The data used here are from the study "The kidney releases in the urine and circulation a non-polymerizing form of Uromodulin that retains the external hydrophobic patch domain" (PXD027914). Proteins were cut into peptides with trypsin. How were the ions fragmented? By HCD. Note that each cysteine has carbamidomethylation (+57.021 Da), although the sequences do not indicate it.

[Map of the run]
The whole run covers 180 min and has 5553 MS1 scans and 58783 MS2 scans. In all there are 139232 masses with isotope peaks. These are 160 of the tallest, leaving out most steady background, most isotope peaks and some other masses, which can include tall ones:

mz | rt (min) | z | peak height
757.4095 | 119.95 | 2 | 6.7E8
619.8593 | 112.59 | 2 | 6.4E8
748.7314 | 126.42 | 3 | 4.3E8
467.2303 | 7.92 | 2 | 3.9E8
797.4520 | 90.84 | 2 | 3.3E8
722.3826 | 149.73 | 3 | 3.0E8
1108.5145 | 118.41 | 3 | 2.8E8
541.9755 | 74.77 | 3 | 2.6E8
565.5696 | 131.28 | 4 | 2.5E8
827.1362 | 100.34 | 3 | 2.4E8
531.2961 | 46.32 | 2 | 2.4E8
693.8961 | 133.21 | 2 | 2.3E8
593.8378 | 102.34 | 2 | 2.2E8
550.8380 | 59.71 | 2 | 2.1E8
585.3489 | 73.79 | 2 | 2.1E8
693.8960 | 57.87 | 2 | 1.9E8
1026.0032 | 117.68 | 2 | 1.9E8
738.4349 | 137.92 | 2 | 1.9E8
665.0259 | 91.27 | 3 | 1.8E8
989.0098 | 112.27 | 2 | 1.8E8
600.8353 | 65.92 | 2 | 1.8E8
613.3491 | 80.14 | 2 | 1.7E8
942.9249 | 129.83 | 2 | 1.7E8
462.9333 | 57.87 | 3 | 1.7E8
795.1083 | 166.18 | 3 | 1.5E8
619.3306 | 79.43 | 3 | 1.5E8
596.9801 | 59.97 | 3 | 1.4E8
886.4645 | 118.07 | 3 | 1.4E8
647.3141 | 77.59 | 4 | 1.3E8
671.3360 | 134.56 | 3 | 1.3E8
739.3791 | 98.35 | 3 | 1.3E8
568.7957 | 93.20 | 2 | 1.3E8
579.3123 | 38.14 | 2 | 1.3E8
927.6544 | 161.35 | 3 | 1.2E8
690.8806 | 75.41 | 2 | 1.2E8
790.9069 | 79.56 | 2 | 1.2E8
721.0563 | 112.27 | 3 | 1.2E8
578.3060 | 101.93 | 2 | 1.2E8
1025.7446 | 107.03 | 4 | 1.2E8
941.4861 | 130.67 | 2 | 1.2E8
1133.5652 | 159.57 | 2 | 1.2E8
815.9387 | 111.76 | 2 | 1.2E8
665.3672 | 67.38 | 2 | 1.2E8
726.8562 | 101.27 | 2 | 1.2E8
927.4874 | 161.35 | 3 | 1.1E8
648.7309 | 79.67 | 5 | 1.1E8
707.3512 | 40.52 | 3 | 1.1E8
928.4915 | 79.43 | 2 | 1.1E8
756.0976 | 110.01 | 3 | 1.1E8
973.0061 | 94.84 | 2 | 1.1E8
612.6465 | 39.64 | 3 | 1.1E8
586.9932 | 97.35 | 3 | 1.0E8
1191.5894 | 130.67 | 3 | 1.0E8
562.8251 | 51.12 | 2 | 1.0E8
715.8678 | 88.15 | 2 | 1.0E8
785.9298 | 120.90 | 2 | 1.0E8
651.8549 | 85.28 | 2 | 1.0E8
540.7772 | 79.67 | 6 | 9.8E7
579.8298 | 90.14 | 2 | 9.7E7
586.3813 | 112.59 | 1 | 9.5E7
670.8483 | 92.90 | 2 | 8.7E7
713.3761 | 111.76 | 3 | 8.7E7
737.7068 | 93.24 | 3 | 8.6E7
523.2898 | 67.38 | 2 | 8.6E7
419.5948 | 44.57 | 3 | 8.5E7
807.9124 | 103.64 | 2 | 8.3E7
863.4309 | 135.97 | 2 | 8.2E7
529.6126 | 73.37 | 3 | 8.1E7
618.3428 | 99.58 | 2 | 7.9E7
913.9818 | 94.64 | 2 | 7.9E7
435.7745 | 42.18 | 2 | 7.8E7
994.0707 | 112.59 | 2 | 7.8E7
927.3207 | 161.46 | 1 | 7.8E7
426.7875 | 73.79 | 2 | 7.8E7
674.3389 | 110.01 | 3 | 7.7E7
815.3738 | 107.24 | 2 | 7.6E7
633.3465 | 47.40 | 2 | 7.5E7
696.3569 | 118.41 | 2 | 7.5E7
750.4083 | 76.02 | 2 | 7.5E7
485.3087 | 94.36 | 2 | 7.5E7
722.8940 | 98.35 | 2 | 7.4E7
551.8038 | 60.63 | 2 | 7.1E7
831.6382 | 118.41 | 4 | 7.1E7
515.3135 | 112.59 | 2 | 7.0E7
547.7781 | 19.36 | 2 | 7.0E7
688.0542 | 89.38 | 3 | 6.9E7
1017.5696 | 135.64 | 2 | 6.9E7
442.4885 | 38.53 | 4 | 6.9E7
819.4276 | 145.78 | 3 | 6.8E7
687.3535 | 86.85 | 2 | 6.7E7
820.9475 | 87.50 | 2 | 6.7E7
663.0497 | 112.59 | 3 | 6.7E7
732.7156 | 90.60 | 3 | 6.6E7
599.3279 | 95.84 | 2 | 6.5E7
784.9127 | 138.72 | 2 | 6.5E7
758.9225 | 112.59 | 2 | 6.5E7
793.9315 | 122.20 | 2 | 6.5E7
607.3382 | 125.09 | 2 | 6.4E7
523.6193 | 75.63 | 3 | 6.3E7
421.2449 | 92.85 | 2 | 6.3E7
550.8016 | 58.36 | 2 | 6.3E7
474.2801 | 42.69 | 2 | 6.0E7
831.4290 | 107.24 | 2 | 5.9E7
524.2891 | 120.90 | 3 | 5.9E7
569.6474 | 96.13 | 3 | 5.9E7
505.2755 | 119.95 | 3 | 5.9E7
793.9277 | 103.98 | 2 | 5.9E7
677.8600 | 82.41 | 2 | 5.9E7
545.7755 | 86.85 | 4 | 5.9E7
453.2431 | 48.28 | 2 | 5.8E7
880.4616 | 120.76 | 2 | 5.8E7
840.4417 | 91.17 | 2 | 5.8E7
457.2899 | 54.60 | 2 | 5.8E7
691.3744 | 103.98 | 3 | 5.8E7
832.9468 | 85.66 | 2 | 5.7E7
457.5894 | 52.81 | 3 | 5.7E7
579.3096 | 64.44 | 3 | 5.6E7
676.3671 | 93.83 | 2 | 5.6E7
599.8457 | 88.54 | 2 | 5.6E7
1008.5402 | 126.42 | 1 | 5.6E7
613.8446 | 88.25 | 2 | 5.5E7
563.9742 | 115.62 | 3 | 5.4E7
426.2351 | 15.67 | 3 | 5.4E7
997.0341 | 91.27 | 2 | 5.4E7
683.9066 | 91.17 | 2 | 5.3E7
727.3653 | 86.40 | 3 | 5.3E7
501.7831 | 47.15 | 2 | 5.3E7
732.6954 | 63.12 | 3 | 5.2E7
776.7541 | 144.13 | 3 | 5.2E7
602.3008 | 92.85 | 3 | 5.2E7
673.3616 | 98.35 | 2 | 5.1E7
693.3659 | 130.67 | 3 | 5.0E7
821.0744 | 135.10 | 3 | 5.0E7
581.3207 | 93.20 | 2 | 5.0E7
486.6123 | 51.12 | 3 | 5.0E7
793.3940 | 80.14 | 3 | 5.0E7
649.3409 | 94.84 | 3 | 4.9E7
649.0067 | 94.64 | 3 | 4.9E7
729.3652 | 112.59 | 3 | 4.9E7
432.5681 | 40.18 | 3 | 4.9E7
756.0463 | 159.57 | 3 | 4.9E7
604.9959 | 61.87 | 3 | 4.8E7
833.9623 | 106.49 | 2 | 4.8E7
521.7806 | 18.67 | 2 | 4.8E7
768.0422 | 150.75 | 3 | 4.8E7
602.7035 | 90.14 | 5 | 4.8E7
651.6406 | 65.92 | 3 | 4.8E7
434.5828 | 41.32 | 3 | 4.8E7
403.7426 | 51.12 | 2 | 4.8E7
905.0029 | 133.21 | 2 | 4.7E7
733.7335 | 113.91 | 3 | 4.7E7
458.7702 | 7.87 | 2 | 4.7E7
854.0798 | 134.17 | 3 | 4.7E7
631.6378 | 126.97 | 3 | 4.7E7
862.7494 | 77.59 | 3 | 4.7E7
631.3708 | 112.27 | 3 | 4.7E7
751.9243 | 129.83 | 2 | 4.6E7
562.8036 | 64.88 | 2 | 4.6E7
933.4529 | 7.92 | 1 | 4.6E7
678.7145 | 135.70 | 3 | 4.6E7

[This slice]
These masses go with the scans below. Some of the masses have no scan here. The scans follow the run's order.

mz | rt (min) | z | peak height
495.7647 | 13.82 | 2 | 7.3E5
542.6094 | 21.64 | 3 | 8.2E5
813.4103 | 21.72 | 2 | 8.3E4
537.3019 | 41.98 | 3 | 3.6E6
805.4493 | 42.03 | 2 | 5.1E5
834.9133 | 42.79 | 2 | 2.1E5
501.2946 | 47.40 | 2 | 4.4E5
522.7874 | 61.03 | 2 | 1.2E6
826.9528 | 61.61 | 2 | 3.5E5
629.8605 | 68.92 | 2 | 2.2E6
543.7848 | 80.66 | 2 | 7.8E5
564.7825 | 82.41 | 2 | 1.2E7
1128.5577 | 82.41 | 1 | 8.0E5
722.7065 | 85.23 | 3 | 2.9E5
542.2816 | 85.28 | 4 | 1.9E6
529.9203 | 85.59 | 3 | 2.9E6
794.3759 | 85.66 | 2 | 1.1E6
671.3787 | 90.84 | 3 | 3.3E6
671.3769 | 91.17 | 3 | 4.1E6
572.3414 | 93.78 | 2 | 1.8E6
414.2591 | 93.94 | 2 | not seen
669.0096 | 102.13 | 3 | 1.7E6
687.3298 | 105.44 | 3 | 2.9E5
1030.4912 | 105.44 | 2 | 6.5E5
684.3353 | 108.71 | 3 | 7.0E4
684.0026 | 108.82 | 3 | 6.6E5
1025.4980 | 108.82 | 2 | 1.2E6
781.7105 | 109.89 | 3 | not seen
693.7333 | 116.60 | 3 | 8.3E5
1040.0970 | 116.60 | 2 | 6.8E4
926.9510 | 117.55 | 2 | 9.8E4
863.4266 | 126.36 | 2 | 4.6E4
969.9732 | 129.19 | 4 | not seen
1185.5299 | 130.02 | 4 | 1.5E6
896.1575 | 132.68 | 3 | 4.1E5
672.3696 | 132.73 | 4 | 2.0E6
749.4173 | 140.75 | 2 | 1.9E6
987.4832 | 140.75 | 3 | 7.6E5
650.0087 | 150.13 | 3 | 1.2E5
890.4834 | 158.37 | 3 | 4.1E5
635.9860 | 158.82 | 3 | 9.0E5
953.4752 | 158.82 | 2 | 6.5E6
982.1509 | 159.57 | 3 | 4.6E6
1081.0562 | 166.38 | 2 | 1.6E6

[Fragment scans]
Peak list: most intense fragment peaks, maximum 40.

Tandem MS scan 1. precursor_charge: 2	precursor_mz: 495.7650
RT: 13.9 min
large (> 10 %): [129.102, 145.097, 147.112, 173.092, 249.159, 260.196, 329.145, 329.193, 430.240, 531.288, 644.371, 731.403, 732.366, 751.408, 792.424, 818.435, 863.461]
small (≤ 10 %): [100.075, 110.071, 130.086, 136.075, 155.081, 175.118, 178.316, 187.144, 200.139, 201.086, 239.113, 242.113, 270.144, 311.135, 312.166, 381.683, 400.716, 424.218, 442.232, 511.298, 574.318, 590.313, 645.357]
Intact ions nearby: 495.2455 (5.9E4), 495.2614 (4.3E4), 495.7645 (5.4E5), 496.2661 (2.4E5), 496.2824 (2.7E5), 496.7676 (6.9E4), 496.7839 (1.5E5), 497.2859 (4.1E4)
Peak annotations:
175.118  y1+ +R
329.193  y3+ +PG
430.240  y4+ +T
531.288  y5+ +T
644.371  y6+ +I
731.403  y7+ +S
818.435  y8+ +S
173.092  b2+ +AT
312.166  y3-NH3+
400.716  y8-H2O++
155.081  b2-H2O+
242.113  b3-H2O+
329.145  b4-H2O+
442.232  b5-H2O+
145.097  a2+
Best hit: ATSSITTPGR
Confidence in the match: 99%

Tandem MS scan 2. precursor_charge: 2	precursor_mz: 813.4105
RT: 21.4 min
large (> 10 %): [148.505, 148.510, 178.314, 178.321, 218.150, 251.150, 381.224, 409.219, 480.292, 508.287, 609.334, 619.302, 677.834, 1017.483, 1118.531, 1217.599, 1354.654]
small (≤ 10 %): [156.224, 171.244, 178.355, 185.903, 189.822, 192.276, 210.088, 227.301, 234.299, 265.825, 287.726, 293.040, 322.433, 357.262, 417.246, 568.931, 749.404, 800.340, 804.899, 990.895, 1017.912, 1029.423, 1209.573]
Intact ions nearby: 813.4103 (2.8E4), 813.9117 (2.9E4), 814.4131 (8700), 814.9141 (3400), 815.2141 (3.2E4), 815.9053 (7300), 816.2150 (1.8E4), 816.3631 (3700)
Peak annotations:
218.150  y2+ +AK
417.246  y4+ +AQ
619.302  y6+ +SD
1017.483  y10+
1118.531  y11+ +T
1217.599  y12+ +V
1354.654  y13+ +H
677.834  y13++
409.219  b4+
508.287  b5+ +V
609.334  b6+ +T
1209.573  b12+
381.224  a4+
480.292  a5+
804.899  p-NH3++
251.150  int. LH
Best hit: GTLHVTPTAESDAQAK
Confidence in the match: 90%

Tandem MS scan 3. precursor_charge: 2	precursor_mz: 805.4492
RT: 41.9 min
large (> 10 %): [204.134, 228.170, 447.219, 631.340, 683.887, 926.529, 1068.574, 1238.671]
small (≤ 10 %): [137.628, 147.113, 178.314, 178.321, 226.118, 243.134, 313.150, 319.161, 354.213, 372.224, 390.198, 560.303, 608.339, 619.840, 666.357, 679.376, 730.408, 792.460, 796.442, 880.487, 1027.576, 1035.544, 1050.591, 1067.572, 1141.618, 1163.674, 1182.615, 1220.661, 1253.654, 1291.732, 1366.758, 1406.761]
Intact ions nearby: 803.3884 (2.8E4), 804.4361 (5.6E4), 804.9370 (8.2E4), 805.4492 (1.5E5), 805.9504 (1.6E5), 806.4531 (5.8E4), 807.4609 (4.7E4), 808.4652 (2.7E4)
Peak annotations:
147.113  y1+ +K
204.134  y2+ +G
319.161  y3+ +D
390.198  y4+ +A
447.219  y5+ +G
560.303  y6+ +I
631.340  y7+ +A
730.408  y8+ +V
926.529  y10+ +PV
1027.576  y11+ +T
1141.618  y12+ +N
1238.671  y13+ +P
619.840  y13++
1366.758  y14+ +K
683.887  y14++
372.224  b4+
880.487  b9+
1050.591  b11+ +VA
1163.674  b12+ +I
1291.732  b14+ +GA
1406.761  b15+ +D
1220.661  y13-H2O+
226.118  b3-H2O+
354.213  b4-H2O+
666.357  b7-H2O+
796.442  p-H2O++
228.170  int. VK
313.150  int. PNT
608.339  int. PNTPVV
Best hit: GSVKPNTPVVAIGADGK
Confidence in the match: 99%

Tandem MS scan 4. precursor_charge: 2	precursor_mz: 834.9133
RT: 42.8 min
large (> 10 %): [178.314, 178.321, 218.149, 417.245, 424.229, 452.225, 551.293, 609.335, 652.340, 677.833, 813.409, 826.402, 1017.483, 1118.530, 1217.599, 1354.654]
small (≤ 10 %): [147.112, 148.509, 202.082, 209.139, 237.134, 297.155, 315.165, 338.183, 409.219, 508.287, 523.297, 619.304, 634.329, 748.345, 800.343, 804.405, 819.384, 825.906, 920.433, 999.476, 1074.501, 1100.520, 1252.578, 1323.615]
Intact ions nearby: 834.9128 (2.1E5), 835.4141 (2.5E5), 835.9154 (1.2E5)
Against scan 2, the neutral mass is about 43.01 Da heavier. Shared peaks include scan 2's y2+, y4+, y6+, y10+, y11+, y12+, y13+ and y13++. Moved by the same mass: scan 2's b4+ to 452.225, b5+ to 551.293, b6+ to 652.340, b12+ to 1252.578.
Peak annotations:
147.112  y1+ +K
218.149  y2+ +A
417.245  y4+ +AQ
619.304  y6+ +SD
748.345  y7+ +E
819.384  y8+ +A
920.433  y9+ +T
1017.483  y10+ +P
1118.530  y11+ +T
1217.599  y12+ +V
1354.654  y13+ +H
677.833  y13++
202.082  b2+ +(+43.01)-GT
315.165  b3+ +L
452.225  b4+ +H
551.293  b5+ +V
652.340  b6+ +T
1252.578  b12+
1323.615  b13+ +A
999.476  y10-H2O+
1100.520  y11-H2O+
297.155  b3-H2O+
634.329  b6-H2O+
424.229  a4+
523.297  a5+
825.906  p-H2O++
826.402  p-NH3++
209.139  int. HV-CO
237.134  int. HV
338.183  int. HVT
Best hit: (+43.01)-GTLHVTPTAESDAQAK
Confidence in the match: 90%

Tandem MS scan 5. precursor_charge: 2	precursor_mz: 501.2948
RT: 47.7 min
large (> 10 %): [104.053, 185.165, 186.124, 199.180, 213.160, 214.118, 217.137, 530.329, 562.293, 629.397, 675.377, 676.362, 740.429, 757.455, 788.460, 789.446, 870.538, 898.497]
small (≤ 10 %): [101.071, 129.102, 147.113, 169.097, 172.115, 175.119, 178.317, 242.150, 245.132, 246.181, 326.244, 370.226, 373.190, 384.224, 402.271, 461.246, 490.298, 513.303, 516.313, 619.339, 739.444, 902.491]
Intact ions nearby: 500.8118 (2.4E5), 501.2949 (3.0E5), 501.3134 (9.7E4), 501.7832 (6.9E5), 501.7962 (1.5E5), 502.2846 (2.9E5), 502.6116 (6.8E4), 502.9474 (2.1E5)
Peak annotations:
147.113  y1+ +K
246.181  y2+ +V
402.271  y4+ +GV
530.329  y5+ +Q
629.397  y6+ +V
757.455  y7+ +Q
870.538  y8+ +L
245.132  b2+ +ML
373.190  b3+ +Q
129.102  y1-H2O+
513.303  y5-NH3+
740.429  y7-NH3+
217.137  a2+
101.071  immonium Q
104.053  immonium M
Best hit: MLQVQGVVK
Confidence in the match: 99%
Probably mixed in: NVIGEITTR, 2+, precursor 501.78. Ions: y1+ 175.119, b2+ 214.118, b4+ 384.224, y4+ 490.298, y5+ 619.339, y6+ 676.362, y7+ 789.446

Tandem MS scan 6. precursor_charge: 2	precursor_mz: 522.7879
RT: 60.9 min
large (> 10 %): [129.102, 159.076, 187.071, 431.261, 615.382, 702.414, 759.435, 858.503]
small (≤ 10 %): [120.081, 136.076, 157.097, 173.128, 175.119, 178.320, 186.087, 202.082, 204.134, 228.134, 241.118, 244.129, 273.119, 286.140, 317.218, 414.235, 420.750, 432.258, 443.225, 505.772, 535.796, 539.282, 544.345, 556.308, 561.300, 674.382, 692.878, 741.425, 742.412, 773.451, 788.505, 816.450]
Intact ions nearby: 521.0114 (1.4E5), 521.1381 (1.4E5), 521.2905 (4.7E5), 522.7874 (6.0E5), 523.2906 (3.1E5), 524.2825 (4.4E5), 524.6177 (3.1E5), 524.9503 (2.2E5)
Peak annotations:
204.134  y2+ +GK
317.218  y3+ +L
431.261  y4+ +N
544.345  y5+ +L
615.382  y6+ +A
702.414  y7+ +S
759.435  y8+ +G
858.503  y9+ +V
187.071  b2+ +DA
286.140  b3+ +V
129.102  y1-H2O+
414.235  y4-NH3+
741.425  y8-H2O+
742.412  y8-NH3+
420.750  y9-H2O++
159.076  a2+
157.097  int. VG
228.134  int. LN
244.129  int. VGS
Best hit: DAVGSALNLGK
Confidence in the match: 99%
Probably mixed in: LSNAAFVDKAPAEVIEKER, 4+, precursor 522.53. Ions: y1+ 175.119, y3+ 432.258, y4+ 561.300, y5+ 674.382, y6+ 773.451

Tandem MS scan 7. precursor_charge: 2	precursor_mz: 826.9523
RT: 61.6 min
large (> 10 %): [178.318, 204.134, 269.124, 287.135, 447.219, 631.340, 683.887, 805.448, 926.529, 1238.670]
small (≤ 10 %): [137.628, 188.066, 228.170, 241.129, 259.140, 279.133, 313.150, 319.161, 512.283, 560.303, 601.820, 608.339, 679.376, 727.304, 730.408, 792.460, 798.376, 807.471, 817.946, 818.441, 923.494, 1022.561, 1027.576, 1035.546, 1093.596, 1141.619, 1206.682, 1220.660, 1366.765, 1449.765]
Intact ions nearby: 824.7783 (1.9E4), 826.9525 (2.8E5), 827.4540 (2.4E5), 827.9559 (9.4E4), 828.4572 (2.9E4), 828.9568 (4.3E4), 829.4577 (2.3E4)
Relative to scan 3, the neutral mass is about 43.01 Da heavier. Recurring here: that scan's y7+, y8+, y10+, y11+, y12+, y13+, y14+ and y14++. Moved by the same mass: scan 3's b9+ to 923.494, b11+ to 1093.596, b12+ to 1206.682, b15+ to 1449.765.
Peak annotations:
204.134  y2+ +GK
319.161  y3+ +D
447.219  y5+ +GA
560.303  y6+ +I
631.340  y7+ +A
730.408  y8+ +V
926.529  y10+ +PV
1027.576  y11+ +T
1141.619  y12+ +N
1238.670  y13+ +P
1366.765  y14+ +K
683.887  y14++
188.066  b2+ +(+43.01)-GS
287.135  b3+ +V
512.283  b5+ +KP
923.494  b9+
1022.561  b10+ +V
1093.596  b11+ +A
1206.682  b12+ +I
1449.765  b15+ +GAD
1220.660  y13-H2O+
269.124  b3-H2O+
259.140  a3+
817.946  p-H2O++
818.441  p-NH3++
228.170  int. VK
313.150  int. PNT
608.339  int. PNTPVV
Best hit: (+43.01)-GSVKPNTPVVAIGADGK
Confidence in the match: 75%

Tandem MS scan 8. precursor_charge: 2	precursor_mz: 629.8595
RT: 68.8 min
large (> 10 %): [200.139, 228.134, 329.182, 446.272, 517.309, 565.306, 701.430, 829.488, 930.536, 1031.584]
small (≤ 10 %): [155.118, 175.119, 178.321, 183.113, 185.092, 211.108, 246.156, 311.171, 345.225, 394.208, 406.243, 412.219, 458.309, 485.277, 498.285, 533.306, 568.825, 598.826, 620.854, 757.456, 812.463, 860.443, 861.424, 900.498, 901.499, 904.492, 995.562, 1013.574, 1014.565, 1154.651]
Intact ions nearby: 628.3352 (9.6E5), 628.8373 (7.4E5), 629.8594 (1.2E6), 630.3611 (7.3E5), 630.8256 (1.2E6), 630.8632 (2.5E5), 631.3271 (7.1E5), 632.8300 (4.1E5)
Peak annotations:
175.119  y1+ +R
246.156  y2+ +A
345.225  y3+ +V
446.272  y4+ +T
517.309  y5+ +A
701.430  y7+ +AL
829.488  y8+ +Q
930.536  y9+ +T
1031.584  y10+ +T
228.134  b2+ +NL
329.182  b3+ +T
812.463  y8-NH3+
406.243  y8-H2O++
1014.565  y10-NH3+
211.108  b2-NH3+
311.171  b3-H2O+
412.219  b4-H2O+
200.139  a2+
620.854  p-H2O++
Best hit: NLTTQALATVAR
Confidence in the match: 99%

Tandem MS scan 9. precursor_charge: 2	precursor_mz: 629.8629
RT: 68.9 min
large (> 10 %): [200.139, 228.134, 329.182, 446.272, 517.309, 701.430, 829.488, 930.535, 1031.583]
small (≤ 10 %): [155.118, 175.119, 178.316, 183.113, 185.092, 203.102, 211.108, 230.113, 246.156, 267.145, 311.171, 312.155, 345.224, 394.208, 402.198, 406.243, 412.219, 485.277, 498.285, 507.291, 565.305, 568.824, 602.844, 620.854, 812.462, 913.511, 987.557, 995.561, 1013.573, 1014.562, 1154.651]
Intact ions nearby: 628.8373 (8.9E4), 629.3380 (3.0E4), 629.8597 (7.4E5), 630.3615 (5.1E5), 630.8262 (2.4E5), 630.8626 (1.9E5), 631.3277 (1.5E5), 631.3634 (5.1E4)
The same precursor as scan 8 and at about the same time. Recurring here: that scan's y2+, y3+, y4+, y5+, y7+, y8+, y9+ and y10+.
Peak annotations:
175.119  y1+ +R
246.156  y2+ +A
345.224  y3+ +V
446.272  y4+ +T
517.309  y5+ +A
701.430  y7+ +AL
829.488  y8+ +Q
930.535  y9+ +T
1031.583  y10+ +T
228.134  b2+ +NL
329.182  b3+ +T
812.462  y8-NH3+
406.243  y8-H2O++
913.511  y9-NH3+
1014.562  y10-NH3+
507.291  y10-H2O++
211.108  b2-NH3+
311.171  b3-H2O+
312.155  b3-NH3+
412.219  b4-H2O+
200.139  a2+
620.854  p-H2O++
185.092  int. TT-H2O
203.102  int. TT
230.113  int. TQ
402.198  int. TTQA
Best hit: NLTTQALATVAR
Confidence in the match: 99%

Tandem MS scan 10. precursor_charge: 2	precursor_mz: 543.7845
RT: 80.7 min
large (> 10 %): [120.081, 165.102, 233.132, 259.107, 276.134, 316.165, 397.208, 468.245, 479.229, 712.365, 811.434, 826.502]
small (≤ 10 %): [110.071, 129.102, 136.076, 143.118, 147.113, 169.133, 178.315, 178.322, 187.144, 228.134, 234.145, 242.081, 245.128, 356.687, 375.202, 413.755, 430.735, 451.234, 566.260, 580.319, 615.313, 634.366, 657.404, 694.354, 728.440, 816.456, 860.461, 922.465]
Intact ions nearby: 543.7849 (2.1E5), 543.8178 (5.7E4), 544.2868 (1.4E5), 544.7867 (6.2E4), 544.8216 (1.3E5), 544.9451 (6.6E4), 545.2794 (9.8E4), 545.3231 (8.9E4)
Peak annotations:
147.113  y1+ +K
234.145  y2+ +S
397.208  y3+ +Y
468.245  y4+ +A
615.313  y5+ +F
712.365  y6+ +P
356.687  y6++
811.434  y7+ +V
276.134  b2+ +FQ
375.202  b3+ +V
129.102  y1-H2O+
694.354  y6-H2O+
922.465  y8-NH3+
259.107  b2-NH3+
228.134  int. QV
245.128  int. PF
316.165  int. PFA
479.229  int. PFAY
566.260  int. PFAYS
120.081  immonium F
136.076  immonium Y
Best hit: FQVPFAYSK
Confidence in the match: 99%

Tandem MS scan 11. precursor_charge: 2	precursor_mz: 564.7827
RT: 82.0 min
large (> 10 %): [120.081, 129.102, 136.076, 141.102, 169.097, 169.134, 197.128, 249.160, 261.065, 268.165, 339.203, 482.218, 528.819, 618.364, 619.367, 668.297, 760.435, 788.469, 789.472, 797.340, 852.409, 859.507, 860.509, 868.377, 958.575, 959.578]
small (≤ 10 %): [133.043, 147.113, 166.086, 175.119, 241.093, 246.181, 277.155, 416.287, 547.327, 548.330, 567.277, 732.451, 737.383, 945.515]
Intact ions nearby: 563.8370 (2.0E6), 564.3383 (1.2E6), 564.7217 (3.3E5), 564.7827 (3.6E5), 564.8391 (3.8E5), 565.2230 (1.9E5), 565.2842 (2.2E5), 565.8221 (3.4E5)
Peak annotations:
166.086  y1+ +F
567.277  y5+
737.383  y7+ +GL
852.409  y8+ +D
277.155  b2+ +YL
249.160  a2+
120.081  immonium F
136.076  immonium Y
Best hit: YLDGLKDASF
Confidence in the match: 90%

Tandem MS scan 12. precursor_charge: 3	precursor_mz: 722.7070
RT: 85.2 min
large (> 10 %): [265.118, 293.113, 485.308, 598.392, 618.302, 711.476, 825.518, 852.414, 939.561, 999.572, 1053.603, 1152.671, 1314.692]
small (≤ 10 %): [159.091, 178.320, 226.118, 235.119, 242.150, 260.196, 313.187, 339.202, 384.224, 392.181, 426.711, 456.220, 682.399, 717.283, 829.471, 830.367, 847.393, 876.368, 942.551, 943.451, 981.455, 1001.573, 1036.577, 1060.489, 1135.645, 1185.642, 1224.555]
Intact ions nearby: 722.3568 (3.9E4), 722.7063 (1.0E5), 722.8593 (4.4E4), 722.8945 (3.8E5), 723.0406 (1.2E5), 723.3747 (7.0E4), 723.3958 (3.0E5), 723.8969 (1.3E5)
Peak annotations:
618.302  y5+
852.414  y7+ +PH
426.711  y7++
981.455  y8+ +E
1224.555  y10+ +GW
682.399  b6+
829.471  b7+ +F
942.551  b8+ +L
999.572  b9+ +G
1185.642  b10+ +W
1314.692  b11+ +E
313.187  int. QAI
159.091  immonium W
Best hit: RNQAIVFLGWEPHPMNTR
Confidence in the match: 90%
Probably mixed in: YEVNNNLLPQIK, 2+, precursor 722.90. Ions: y2+ 260.196, b2+ 293.113, b3+ 392.181, y4+ 485.308, y5+ 598.392, y6+ 711.476, y7+ 825.518, b7+ 847.393, y8+ 939.561, y9+ 1053.603, y10+ 1152.671

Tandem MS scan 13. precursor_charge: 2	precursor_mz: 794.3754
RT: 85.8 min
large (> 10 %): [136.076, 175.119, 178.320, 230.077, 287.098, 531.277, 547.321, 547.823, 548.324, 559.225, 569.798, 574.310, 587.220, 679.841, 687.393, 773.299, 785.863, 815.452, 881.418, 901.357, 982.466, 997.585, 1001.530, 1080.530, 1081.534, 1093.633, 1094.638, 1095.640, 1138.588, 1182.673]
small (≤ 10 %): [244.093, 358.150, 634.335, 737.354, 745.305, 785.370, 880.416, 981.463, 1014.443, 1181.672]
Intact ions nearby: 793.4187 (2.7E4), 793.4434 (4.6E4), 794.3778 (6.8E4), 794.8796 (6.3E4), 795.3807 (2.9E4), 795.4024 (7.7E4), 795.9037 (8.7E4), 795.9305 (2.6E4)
Peak annotations:
175.119  y1+ +R
574.310  y5+
687.393  y6+ +I
815.452  y7+ +Q
1001.530  y8+ +W
1138.588  y9+ +H
569.798  y9++
679.841  y11++ +GY
737.354  y12++ +D
230.077  b2+ +ND
287.098  b3+ +G
587.220  b5+ +YH
773.299  b6+ +W
901.357  b7+ +Q
1014.443  b8+ +I
559.225  a5+
745.305  a6+
785.370  p-H2O++
785.863  p-NH3++
358.150  int. GYH
136.076  immonium Y
Best hit: NDGYHWQIGGWVR
Confidence in the match: 99%
Probably mixed in: GADYVVTGDVTEFGR, 2+, precursor 793.38. Ions: b3+ 244.093, y8+ 880.416, y9+ 981.463, y10+ 1080.530

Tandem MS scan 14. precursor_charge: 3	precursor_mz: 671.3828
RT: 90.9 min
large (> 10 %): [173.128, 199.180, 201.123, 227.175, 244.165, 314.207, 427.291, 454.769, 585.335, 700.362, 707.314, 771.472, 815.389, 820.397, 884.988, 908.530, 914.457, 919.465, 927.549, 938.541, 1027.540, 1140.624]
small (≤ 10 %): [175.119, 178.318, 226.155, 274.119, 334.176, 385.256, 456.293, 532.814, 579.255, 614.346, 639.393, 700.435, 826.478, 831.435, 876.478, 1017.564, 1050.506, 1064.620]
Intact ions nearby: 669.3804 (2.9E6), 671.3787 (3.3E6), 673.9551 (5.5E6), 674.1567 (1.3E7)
Peak annotations:
244.165  y2+ +PK
826.478  y7+
639.393  b5+
938.541  b8+ +LAD
884.988  b15++
226.155  y2-H2O+
876.478  b15-NH3++
Best hit: RLLQQLADFTPLRTDPK
Confidence in the match: 90%
Probably mixed in: SILIVDDEAPIR, 2+, precursor 670.88. Ions: y1+ 175.119, b2+ 201.123, b3+ 314.207, y3+ 385.256, b4+ 427.291, y4+ 456.293, y5+ 585.335, y6+ 700.362, y7+ 815.389, y8+ 914.457, y9+ 1027.540, y10+ 1140.624

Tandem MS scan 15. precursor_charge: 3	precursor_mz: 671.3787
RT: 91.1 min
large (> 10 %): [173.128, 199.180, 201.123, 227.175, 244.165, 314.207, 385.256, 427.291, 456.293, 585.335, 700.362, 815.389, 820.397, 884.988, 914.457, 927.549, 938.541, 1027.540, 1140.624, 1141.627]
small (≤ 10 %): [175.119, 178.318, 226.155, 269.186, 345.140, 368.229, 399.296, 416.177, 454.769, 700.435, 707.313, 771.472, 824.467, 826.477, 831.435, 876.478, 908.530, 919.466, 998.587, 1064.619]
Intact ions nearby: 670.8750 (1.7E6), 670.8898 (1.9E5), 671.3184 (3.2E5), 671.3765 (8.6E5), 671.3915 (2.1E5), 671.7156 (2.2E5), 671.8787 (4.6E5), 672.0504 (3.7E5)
The same precursor as scan 14 and at about the same time. Shared peaks include scan 14's b8+, b15++, y2+ and y7+.
Peak annotations:
244.165  y2+ +PK
826.477  y7+
938.541  b8+
884.988  b15++
226.155  y2-H2O+
368.229  b6-NH3++
876.478  b15-NH3++
Best hit: RLLQQLADFTPLRTDPK
Confidence in the match: 60%
Probably mixed in: SILIVDDEAPIR, 2+, precursor 670.88. Ions: y1+ 175.119, b2+ 201.123, b3+ 314.207, y3+ 385.256, b4+ 427.291, y4+ 456.293, y5+ 585.335, y6+ 700.362, y7+ 815.389, y8+ 914.457, y9+ 1027.540, y10+ 1140.624

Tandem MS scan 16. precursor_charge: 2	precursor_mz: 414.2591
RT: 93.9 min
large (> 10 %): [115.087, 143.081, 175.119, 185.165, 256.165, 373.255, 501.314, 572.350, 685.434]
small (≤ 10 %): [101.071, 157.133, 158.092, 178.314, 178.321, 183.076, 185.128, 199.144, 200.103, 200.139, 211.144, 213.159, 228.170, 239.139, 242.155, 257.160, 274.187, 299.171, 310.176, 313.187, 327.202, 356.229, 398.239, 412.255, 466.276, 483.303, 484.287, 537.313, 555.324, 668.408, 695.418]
Peak annotations:
175.119  y1+ +R
274.187  y2+ +V
373.255  y3+ +V
501.314  y4+ +Q
572.350  y5+ +A
685.434  y6+ +L
143.081  b1+ +(+43.01)-V
256.165  b2+ +L
327.202  b3+ +A
158.092  y1-NH3+
257.160  y2-NH3+
356.229  y3-NH3+
483.303  y4-H2O+
484.287  y4-NH3+
555.324  y5-NH3+
668.408  y6-NH3+
115.087  a1+
228.170  a2+
157.133  int. LA-CO
185.128  int. LA
199.144  int. VV
200.103  int. AQ
299.171  int. AQV
313.187  int. LAQ
398.239  int. AQVV
412.255  int. LAQV
101.071  immonium Q
Best hit: (+43.01)-VLAQVVR
Confidence in the match: 80%

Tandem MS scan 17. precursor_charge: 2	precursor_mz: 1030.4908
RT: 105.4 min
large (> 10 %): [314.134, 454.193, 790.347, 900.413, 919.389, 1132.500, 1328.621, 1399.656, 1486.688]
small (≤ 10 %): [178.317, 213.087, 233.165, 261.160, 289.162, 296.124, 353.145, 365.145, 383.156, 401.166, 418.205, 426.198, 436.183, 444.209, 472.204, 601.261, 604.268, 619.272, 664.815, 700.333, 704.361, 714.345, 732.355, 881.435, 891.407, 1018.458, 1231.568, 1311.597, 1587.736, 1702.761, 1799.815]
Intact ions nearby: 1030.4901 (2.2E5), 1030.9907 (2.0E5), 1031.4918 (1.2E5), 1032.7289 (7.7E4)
Peak annotations:
289.162  y2+ +NR
418.205  y3+ +E
604.268  y5+ +GE
790.347  y6+ +W
919.389  y7+ +E
1018.458  y8+ +V
1132.500  y9+ +N
1231.568  y10+ +V
1328.621  y11+ +P
664.815  y11++
1399.656  y12+ +A
700.333  y12++
1486.688  y13+ +S
1587.736  y14+ +T
1702.761  y15+ +D
1799.815  y16+ +P
900.413  y16++
261.160  b2+ +FL
732.355  b7+
1311.597  y11-NH3+
891.407  y16-H2O++
714.345  b7-H2O+
233.165  a2+
704.361  a7+
213.087  int. PD
296.124  int. PDT-H2O
314.134  int. PDT
401.166  int. PDTS
472.204  int. PDTSA
Best hit: FLPDTSAPVNVEWGEENR
Confidence in the match: 99%

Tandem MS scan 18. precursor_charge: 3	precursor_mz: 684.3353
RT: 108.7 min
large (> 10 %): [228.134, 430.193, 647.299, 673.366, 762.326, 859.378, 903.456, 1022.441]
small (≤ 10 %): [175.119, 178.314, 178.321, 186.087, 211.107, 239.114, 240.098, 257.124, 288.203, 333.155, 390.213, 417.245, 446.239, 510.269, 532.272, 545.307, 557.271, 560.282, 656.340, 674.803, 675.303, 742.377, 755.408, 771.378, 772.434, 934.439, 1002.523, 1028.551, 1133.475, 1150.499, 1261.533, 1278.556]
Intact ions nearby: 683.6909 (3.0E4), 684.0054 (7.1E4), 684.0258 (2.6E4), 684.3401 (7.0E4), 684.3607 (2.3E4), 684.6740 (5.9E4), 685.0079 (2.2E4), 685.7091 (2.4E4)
Peak annotations:
175.119  y1+ +R
288.203  y2+ +L
417.245  y3+ +E
532.272  y4+ +D
647.299  y5+ +D
762.326  y6+ +D
859.378  y7+ +P
430.193  y7++
1022.441  y8+ +Y
1150.499  y9+ +Q
1278.556  y10+ +Q
228.134  b2+ +VQ
446.239  b4+ +FA
560.282  b5+ +N
673.366  b6+ +L
772.434  b7+ +V
1028.551  b9+ +QQ
1133.475  y9-NH3+
1261.533  y10-NH3+
211.107  b2-NH3+
656.340  b6-NH3+
755.408  b7-NH3+
186.087  int. AN
257.124  int. QQ
333.155  int. FAN
Best hit: VQFANLVQQYPDDDELR selected as M+1
Confidence in the match: 99%

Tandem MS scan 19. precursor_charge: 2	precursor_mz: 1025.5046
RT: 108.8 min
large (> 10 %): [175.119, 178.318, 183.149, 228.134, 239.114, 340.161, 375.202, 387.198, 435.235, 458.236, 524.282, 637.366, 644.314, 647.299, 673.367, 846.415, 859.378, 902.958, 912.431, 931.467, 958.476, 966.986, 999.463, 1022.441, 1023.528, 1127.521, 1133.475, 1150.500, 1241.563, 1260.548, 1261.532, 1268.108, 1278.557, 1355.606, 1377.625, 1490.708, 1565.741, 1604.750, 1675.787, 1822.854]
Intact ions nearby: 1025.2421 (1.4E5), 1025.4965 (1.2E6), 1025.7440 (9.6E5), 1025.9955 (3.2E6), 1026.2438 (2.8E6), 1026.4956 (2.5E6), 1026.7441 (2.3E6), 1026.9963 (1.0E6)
Peak annotations:
175.119  y1+ +R
647.299  y5+
859.378  y7+ +PD
1022.441  y8+ +Y
1150.500  y9+ +Q
1278.557  y10+ +Q
1377.625  y11+ +V
1490.708  y12+ +L
1604.750  y13+ +N
1675.787  y14+ +A
1822.854  y15+ +F
228.134  b2+ +VQ
375.202  b3+ +F
673.367  b6+ +ANL
1133.475  y9-NH3+
1260.548  y10-H2O+
1261.532  y10-NH3+
Best hit: VQFANLVQQYPDDDELR
Confidence in the match: 90%

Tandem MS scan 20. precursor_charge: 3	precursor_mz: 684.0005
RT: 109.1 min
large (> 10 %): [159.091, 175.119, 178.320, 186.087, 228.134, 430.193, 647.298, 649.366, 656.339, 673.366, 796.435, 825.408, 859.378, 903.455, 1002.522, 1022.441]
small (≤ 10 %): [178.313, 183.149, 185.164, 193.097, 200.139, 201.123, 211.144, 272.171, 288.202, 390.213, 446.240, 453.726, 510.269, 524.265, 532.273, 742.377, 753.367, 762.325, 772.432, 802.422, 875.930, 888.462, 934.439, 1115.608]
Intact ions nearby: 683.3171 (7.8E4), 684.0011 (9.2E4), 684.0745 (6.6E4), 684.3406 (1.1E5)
The same neutral mass as scan 19, at another charge and at about the same time. Recurring here: that scan's b2+, b6+, y1+, y5+, y7+ and y8+.
Peak annotations:
175.119  y1+ +R
288.202  y2+ +L
532.273  y4+ +DE
647.298  y5+ +D
762.325  y6+ +D
859.378  y7+ +P
430.193  y7++
1022.441  y8+ +Y
228.134  b2+ +VQ
446.240  b4+ +FA
673.366  b6+ +NL
772.432  b7+ +V
656.339  b6-NH3+
200.139  a2+
186.087  int. AN
Best hit: VQFANLVQQYPDDDELR
Confidence in the match: 99%

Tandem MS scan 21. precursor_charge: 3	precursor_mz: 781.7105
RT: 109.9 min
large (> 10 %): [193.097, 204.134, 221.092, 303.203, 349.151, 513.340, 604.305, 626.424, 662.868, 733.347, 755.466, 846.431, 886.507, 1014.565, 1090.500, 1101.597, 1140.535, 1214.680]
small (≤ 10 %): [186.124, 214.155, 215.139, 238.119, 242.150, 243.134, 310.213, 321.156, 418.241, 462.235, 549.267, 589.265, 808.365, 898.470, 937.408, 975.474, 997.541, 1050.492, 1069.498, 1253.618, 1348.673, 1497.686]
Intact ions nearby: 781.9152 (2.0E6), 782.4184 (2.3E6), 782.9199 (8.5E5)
Peak annotations:
418.241  y4+
604.305  y6+ +GE
733.347  y7+ +E
846.431  y8+ +I
975.474  y9+ +E
1090.500  y10+ +D
243.134  b2+ +IE
1069.498  b9+
1140.535  b10+ +A
1253.618  b11+ +I
1497.686  b13+ +DE
215.139  a2+
Best hit: IEESLSHCLAIDEIEGEVSGR
Confidence in the match: 90%
Probably mixed in: GYQISQMELPIVGK, 2+, precursor 781.92. Ions: y2+ 204.134, b2+ 221.092, y3+ 303.203, b3+ 349.151, b4+ 462.235, y5+ 513.340, b5+ 549.267, y6+ 626.424, y7+ 755.466, b7+ 808.365, y8+ 886.507, b8+ 937.408, y9+ 1014.565, b9+ 1050.492, y10+ 1101.597, y11+ 1214.680

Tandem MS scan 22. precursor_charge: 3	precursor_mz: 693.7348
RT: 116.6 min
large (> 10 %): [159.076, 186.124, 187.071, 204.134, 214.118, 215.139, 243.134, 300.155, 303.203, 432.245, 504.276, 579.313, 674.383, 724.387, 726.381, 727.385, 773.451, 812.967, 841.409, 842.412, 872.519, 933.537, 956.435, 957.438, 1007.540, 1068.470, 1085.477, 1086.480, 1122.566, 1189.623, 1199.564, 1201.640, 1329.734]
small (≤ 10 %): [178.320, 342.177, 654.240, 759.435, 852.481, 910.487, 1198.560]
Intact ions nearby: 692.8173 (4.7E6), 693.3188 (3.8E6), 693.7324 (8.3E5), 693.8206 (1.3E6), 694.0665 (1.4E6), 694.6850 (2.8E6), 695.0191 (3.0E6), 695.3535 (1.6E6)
Peak annotations:
504.276  y4+
674.383  y6+ +GI
773.451  y7+ +V
872.519  y8+ +V
1201.640  y11+ +DDV
1329.734  y12+ +K
812.967  y15++ +PVV
933.537  y18++ +GAL
214.118  b2+ +NV
342.177  b4+ +GA
186.124  a2+
Best hit: NVGALPVVKDDVVVGIISER
Confidence in the match: 90%
Probably mixed in: EGQQLYQIDPSVYEATLK, 3+, precursor 694.68. Ions: b2+ 187.071, y6+ 724.387, y8+ 910.487, y9+ 1007.540, y10+ 1122.566

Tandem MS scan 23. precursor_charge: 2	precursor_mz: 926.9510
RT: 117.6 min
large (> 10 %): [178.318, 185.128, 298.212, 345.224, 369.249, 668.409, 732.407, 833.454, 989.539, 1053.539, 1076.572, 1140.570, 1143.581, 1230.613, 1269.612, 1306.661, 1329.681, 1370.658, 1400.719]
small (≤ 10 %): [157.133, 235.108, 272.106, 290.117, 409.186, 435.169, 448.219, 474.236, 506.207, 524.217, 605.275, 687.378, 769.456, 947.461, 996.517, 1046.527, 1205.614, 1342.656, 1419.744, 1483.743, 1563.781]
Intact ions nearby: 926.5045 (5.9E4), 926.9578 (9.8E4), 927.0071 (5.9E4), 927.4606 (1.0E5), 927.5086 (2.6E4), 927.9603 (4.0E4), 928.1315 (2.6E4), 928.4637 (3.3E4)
Peak annotations:
345.224  y3+ +GLR
687.378  y6+ +NLD
947.461  y8+ +ME
474.236  y8++
1046.527  y9+ +V
1143.581  y10+ +P
1230.613  y11+ +S
1329.681  y12+ +V
1400.719  y13+ +A
1563.781  y14+ +Y
290.117  b3+ +GMT
524.217  b5+ +YA
272.106  b3-H2O+
435.169  b4-H2O+
506.207  b5-H2O+
605.275  b6-H2O+
235.108  int. YA
Best hit: GMTYAVSPVMENLDGLR
Confidence in the match: 99%
Probably mixed in: AIIALTESGYTPLIM(+15.99)SR, 2+, precursor 926.50. Ions: b2+ 185.128, b3+ 298.212, b4+ 369.249, y3+ 409.186, y6+ 732.407, y7+ 833.454, y8+ 996.517, y9+ 1053.539, y10+ 1140.570, y11+ 1269.612, y12+ 1370.658, y13+ 1483.743

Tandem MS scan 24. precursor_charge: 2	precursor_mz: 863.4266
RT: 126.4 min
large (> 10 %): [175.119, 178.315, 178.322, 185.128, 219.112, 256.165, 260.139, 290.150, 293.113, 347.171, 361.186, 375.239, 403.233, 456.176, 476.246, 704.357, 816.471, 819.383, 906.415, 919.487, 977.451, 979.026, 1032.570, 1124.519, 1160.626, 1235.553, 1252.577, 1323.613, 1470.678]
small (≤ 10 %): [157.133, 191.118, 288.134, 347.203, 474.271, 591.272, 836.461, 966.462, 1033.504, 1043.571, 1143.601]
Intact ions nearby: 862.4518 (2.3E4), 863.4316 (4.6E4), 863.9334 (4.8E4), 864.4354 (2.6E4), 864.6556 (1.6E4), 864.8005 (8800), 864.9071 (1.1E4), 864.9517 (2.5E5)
Peak annotations:
175.119  y1+ +R
347.203  y3+ +AT
476.246  y4+ +E
591.272  y5+ +D
704.357  y6+ +L
819.383  y7+ +D
906.415  y8+ +S
977.451  y9+ +A
1124.519  y10+ +F
1252.577  y11+ +Q
1323.613  y12+ +A
1470.678  y13+ +F
185.128  b2+ +LA
256.165  b3+ +A
403.233  b4+ +F
474.271  b5+ +A
1235.553  y11-NH3+
157.133  a2+
375.239  a4+
191.118  int. AF-CO
219.112  int. AF
290.150  int. AAF
347.171  int. FAQ
361.186  int. AAFA
Best hit: LAAFAQFASDLDEATR
Confidence in the match: 99%

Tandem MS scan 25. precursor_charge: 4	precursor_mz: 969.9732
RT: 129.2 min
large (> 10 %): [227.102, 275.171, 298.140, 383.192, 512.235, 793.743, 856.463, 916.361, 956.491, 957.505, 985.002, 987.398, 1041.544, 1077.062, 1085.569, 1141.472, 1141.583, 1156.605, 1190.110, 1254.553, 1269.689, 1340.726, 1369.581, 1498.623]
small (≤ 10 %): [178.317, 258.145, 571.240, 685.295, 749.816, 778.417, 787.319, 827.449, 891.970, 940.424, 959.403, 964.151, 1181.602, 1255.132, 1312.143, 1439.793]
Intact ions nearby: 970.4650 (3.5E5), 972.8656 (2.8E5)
Peak annotations:
275.171  y2+ +QK
856.463  y7+
957.505  y8+ +T
1085.569  y9+ +Q
1156.605  y10+ +A
1269.689  y11+ +L
1340.726  y12+ +A
1439.793  y13+ +V
827.449  y15++ +VD
891.970  y16++ +E
956.491  y17++ +E
985.002  y18++ +G
1041.544  y19++ +L
1077.062  y20++ +A
1141.583  y21++ +E
1190.110  y22++ +P
793.743  y22+++
1312.143  y24++ +DE
964.151  y27+++ +PGL
787.319  b6+
916.361  b7+ +E
987.398  b8+ +A
1141.472  b10+ +PG
571.240  b10++
1254.553  b11+ +L
1369.581  b12+ +D
685.295  b12++
1498.623  b13+ +E
749.816  b13++
258.145  y2-NH3+
1181.602  y22-NH3++
959.403  a8+
227.102  int. EP
298.140  int. EAP
383.192  int. PGLD
512.235  int. PGLDE
Best hit: MQFQHDEAPGLDEPEALGEEVDVALAQTPVRNDQK
Confidence in the match: 90%

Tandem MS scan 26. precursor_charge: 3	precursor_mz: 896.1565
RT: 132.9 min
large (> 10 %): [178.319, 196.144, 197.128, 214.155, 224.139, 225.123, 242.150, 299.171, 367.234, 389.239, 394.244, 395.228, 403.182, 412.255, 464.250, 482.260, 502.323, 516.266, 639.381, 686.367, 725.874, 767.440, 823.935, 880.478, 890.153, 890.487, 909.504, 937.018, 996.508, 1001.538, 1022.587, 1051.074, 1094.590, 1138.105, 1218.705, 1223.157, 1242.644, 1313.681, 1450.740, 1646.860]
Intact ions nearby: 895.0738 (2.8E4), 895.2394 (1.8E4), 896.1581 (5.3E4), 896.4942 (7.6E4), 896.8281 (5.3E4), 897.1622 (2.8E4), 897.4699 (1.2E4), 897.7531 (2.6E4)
Peak annotations:
389.239  y3+ +LEK
502.323  y4+ +L
639.381  y5+ +H
767.440  y6+ +Q
996.508  y8+ +ND
1242.644  y10+ +FV
1313.681  y11+ +A
1450.740  y12+ +H
725.874  y12++
1646.860  y14+ +PV
823.935  y14++
880.478  y15++ +L
937.018  y16++ +L
1001.538  y17++ +E
1051.074  y18++ +V
1094.590  y19++ +S
1138.105  y20++ +S
1223.157  y22++ +GI
242.150  b2+ +QL
299.171  b3+ +G
412.255  b4+ +I
224.139  b2-H2O+
225.123  b2-NH3+
394.244  b4-H2O+
395.228  b4-NH3+
482.260  b5-NH3+
909.504  b9-H2O+
1022.587  b10-H2O+
1218.705  b12-H2O+
214.155  a2+
890.153  p-H2O+++
890.487  p-NH3+++
197.128  int. PV
403.182  int. SSVE
Best hit: QLGISSVELLPVHAFVNDQHLLEK
Confidence in the match: 99%

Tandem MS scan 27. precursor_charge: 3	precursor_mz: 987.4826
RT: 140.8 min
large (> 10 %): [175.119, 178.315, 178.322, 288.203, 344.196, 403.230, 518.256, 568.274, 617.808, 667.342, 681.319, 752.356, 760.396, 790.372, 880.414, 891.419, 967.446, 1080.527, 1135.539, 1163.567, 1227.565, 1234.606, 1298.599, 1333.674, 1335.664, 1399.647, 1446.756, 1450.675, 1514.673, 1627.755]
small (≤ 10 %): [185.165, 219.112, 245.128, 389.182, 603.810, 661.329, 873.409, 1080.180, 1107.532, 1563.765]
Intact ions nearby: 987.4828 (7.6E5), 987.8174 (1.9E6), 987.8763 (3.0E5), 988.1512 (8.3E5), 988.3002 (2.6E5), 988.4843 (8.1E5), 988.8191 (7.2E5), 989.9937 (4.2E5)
Peak annotations:
175.119  y1+ +R
288.203  y2+ +L
403.230  y3+ +D
518.256  y4+ +D
681.319  y5+ +Y
752.356  y6+ +A
880.414  y7+ +Q
967.446  y8+ +S
1080.527  y9+ +I
1227.565  y10+ +M(+15.99)
1298.599  y11+ +A
1399.647  y12+ +T
1514.673  y13+ +D
1627.755  y14+ +I
219.112  b2+ +AF
661.329  b6+
790.372  b7+ +E
891.419  b8+ +T
1135.539  b10+ +PF
568.274  b10++
1234.606  b11+ +V
617.808  b11++
1333.674  b12+ +V
667.342  b12++
1446.756  b13+ +I
1163.567  y10-CH4SO+
1450.675  y13-CH4SO+
1563.765  y14-CH4SO+
873.409  b8-H2O+
245.128  int. PF
344.196  int. PFV
Best hit: AFADKQETPFVVIDTAM(+15.99)ISQAYDDLR
Confidence in the match: 99%

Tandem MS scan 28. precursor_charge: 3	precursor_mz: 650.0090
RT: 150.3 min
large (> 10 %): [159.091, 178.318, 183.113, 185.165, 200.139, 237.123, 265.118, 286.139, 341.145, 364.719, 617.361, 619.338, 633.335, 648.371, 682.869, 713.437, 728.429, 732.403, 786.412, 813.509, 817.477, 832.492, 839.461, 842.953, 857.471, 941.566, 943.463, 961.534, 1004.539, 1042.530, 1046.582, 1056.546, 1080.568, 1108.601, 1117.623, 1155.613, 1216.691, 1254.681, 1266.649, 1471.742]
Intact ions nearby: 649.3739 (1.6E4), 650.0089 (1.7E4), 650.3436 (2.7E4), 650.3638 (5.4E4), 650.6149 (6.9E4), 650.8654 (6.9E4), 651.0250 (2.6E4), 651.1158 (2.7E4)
Peak annotations:
648.371  y5+
832.492  y7+ +AL
961.534  y8+ +E
1108.601  y9+ +F
1471.742  y12+ +DTF
265.118  b2+ +TY
619.338  y10-H2O++
237.123  a2+
Best hit: TYLVDTFFEALPFKEK
Confidence in the match: 90%

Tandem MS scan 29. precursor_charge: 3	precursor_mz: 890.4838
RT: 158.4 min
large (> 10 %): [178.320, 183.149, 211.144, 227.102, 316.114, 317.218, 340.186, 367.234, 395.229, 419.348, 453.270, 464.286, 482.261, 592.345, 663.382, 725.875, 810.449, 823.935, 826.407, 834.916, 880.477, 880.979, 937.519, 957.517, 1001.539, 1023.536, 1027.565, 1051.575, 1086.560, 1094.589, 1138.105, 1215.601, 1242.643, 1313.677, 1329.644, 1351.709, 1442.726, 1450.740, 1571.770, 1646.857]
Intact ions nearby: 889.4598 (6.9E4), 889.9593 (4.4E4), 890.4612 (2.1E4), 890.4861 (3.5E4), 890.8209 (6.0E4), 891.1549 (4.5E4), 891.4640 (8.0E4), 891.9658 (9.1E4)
Against scan 26, the neutral mass is about 17.02 Da lighter. Recurring here: that scan's y12+, y12++, y14+, y14++, y15++, y17++, y19++ and y20++. Moved by the same mass: that scan's b4+ to 395.229.
Peak annotations:
1242.643  y10+
1313.677  y11+ +A
1450.740  y12+ +H
725.875  y12++
1646.857  y14+ +PV
823.935  y14++
880.477  y15++ +L
1001.539  y17++ +EL
1094.589  y19++ +SV
1138.105  y20++ +S
395.229  b4+
482.261  b5+ +S
367.234  a4+
880.979  y15++ isotope
Best hit: (-17.03)-QLGISSVELLPVHAFVNDQHLLEK
Confidence in the match: 90%
Probably mixed in: LPELNEEFFAQFGIK, 2+, precursor 891.46. Ions: b2+ 211.144, y3+ 317.218, b3+ 340.186, b4+ 453.270, y4+ 464.286, y5+ 592.345, y6+ 663.382, y7+ 810.449, y8+ 957.517, y9+ 1086.560, y10+ 1215.601, y11+ 1329.644, y12+ 1442.726, y13+ 1571.770

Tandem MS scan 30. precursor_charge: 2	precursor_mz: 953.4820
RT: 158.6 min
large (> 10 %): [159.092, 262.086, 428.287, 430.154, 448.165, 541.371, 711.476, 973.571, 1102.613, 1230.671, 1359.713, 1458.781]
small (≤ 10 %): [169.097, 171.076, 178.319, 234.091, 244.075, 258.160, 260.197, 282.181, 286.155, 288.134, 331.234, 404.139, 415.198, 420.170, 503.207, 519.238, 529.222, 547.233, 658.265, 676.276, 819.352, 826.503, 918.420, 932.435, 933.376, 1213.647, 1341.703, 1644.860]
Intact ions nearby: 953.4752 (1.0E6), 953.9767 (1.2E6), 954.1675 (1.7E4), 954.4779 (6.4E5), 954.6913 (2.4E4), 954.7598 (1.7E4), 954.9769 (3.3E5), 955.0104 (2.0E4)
Peak annotations:
260.197  y2+ +LK
331.234  y3+ +A
428.287  y4+ +P
541.371  y5+ +I
711.476  y7+ +GL
826.503  y8+ +D
973.571  y9+ +F
1102.613  y10+ +E
1230.671  y11+ +Q
1359.713  y12+ +E
1458.781  y13+ +V
1644.860  y14+ +W
262.086  b2+ +CT
448.165  b3+ +W
547.233  b4+ +V
676.276  b5+ +E
933.376  b7+ +QE
1213.647  y11-NH3+
1341.703  y12-H2O+
244.075  b2-H2O+
430.154  b3-H2O+
529.222  b4-H2O+
658.265  b5-H2O+
234.091  a2+
420.170  a3+
519.238  a4+
169.097  int. PA
258.160  int. WV-CO
282.181  int. IPA
286.155  int. WV
288.134  int. TW
415.198  int. WVE
159.092  immonium W
Best hit: CTWVEQEFDGLIPALK
Confidence in the match: 90%

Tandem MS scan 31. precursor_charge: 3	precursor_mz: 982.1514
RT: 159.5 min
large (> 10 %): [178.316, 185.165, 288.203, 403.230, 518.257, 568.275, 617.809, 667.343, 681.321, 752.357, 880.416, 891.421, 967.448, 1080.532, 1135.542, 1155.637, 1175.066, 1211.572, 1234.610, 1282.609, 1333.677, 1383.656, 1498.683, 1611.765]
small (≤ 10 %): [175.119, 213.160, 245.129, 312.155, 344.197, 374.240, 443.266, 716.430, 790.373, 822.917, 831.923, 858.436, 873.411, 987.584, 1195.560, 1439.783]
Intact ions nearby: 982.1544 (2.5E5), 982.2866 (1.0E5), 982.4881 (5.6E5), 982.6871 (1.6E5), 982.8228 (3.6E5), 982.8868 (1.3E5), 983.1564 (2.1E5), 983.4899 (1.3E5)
Relative to scan 27, this peptide measures about 15.99 Da lighter. Recurring here: that scan's y2+, y3+, y4+, y5+, y6+, y7+, y8+ and y9+. Shifted by that mass: scan 27's y10+ to 1211.572, y11+ to 1282.609, y12+ to 1383.656, y13+ to 1498.683, y14+ to 1611.765.
Peak annotations:
175.119  y1+ +R
288.203  y2+ +L
403.230  y3+ +D
518.257  y4+ +D
681.321  y5+ +Y
752.357  y6+ +A
880.416  y7+ +Q
967.448  y8+ +S
1080.532  y9+ +I
1211.572  y10+ +M
1282.609  y11+ +A
1383.656  y12+ +T
1498.683  y13+ +D
1611.765  y14+ +I
790.373  b7+
891.421  b8+ +T
1135.542  b10+ +PF
568.275  b10++
1234.610  b11+ +V
617.809  b11++
1333.677  b12+ +V
667.343  b12++
831.923  b15++ +IDT
873.411  b8-H2O+
822.917  b15-H2O++
858.436  b16-H2O++
185.165  int. VI-CO
213.160  int. VI
245.129  int. PF
344.197  int. PFV
443.266  int. PFVV
Best hit: AFADKQETPFVVIDTAMISQAYDDLR
Confidence in the match: 99%

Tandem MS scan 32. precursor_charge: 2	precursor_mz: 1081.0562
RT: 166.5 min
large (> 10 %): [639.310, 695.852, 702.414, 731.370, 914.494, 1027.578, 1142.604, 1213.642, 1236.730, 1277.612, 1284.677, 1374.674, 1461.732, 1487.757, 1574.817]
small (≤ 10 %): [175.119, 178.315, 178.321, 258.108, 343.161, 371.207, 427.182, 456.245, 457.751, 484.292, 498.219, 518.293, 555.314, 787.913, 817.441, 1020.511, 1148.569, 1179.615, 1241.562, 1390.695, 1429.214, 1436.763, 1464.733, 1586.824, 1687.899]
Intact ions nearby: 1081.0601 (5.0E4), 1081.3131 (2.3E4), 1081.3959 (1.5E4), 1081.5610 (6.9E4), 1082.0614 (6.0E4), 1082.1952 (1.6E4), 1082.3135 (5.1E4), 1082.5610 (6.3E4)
Peak annotations:
175.119  y1+ +R
1374.674  y12+
1487.757  y13+ +I
1586.824  y14+ +V
Best hit: ELNFAVIDEVDSILIDEAR
Confidence in the match: 60%

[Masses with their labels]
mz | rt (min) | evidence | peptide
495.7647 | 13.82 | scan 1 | ATSSITTPGR
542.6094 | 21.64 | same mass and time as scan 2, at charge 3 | GTLHVTPTAESDAQAK
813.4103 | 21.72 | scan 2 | GTLHVTPTAESDAQAK
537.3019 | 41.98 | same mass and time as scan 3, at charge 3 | GSVKPNTPVVAIGADGK
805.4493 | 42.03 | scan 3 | GSVKPNTPVVAIGADGK
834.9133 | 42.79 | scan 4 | (+43.01)-GTLHVTPTAESDAQAK
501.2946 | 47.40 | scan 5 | MLQVQGVVK
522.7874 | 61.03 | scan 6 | DAVGSALNLGK
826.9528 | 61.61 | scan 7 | (+43.01)-GSVKPNTPVVAIGADGK (uncertain)
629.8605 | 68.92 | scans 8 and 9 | NLTTQALATVAR
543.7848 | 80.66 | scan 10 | FQVPFAYSK
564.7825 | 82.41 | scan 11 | YLDGLKDASF
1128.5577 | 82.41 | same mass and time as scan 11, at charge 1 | YLDGLKDASF
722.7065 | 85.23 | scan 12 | RNQAIVFLGWEPHPMNTR
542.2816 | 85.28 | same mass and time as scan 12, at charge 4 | RNQAIVFLGWEPHPMNTR
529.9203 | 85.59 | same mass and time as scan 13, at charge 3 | NDGYHWQIGGWVR
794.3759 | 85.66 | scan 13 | NDGYHWQIGGWVR
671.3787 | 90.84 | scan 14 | RLLQQLADFTPLRTDPK
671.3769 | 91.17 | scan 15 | RLLQQLADFTPLRTDPK (uncertain)
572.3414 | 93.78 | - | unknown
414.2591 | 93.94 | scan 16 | (+43.01)-VLAQVVR (uncertain)
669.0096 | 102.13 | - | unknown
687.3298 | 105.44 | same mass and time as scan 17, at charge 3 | FLPDTSAPVNVEWGEENR
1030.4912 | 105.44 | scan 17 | FLPDTSAPVNVEWGEENR
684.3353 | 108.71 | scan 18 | VQFANLVQQYPDDDELR selected as M+1
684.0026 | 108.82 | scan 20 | VQFANLVQQYPDDDELR
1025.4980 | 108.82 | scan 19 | VQFANLVQQYPDDDELR
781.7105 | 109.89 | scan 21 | IEESLSHCLAIDEIEGEVSGR
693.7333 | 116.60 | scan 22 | NVGALPVVKDDVVVGIISER
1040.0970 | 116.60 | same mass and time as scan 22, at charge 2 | NVGALPVVKDDVVVGIISER
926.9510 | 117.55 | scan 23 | GMTYAVSPVMENLDGLR
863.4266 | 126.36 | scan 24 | LAAFAQFASDLDEATR
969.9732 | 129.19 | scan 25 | MQFQHDEAPGLDEPEALGEEVDVALAQTPVRNDQK
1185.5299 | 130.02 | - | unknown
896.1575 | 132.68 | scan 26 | QLGISSVELLPVHAFVNDQHLLEK
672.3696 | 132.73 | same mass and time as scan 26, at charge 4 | QLGISSVELLPVHAFVNDQHLLEK
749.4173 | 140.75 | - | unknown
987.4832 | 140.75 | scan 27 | AFADKQETPFVVIDTAM(+15.99)ISQAYDDLR
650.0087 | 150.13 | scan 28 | TYLVDTFFEALPFKEK
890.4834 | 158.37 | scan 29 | (-17.03)-QLGISSVELLPVHAFVNDQHLLEK
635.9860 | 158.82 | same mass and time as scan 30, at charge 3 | CTWVEQEFDGLIPALK
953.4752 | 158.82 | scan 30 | CTWVEQEFDGLIPALK
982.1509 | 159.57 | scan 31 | AFADKQETPFVVIDTAMISQAYDDLR
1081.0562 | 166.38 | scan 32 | ELNFAVIDEVDSILIDEAR (uncertain)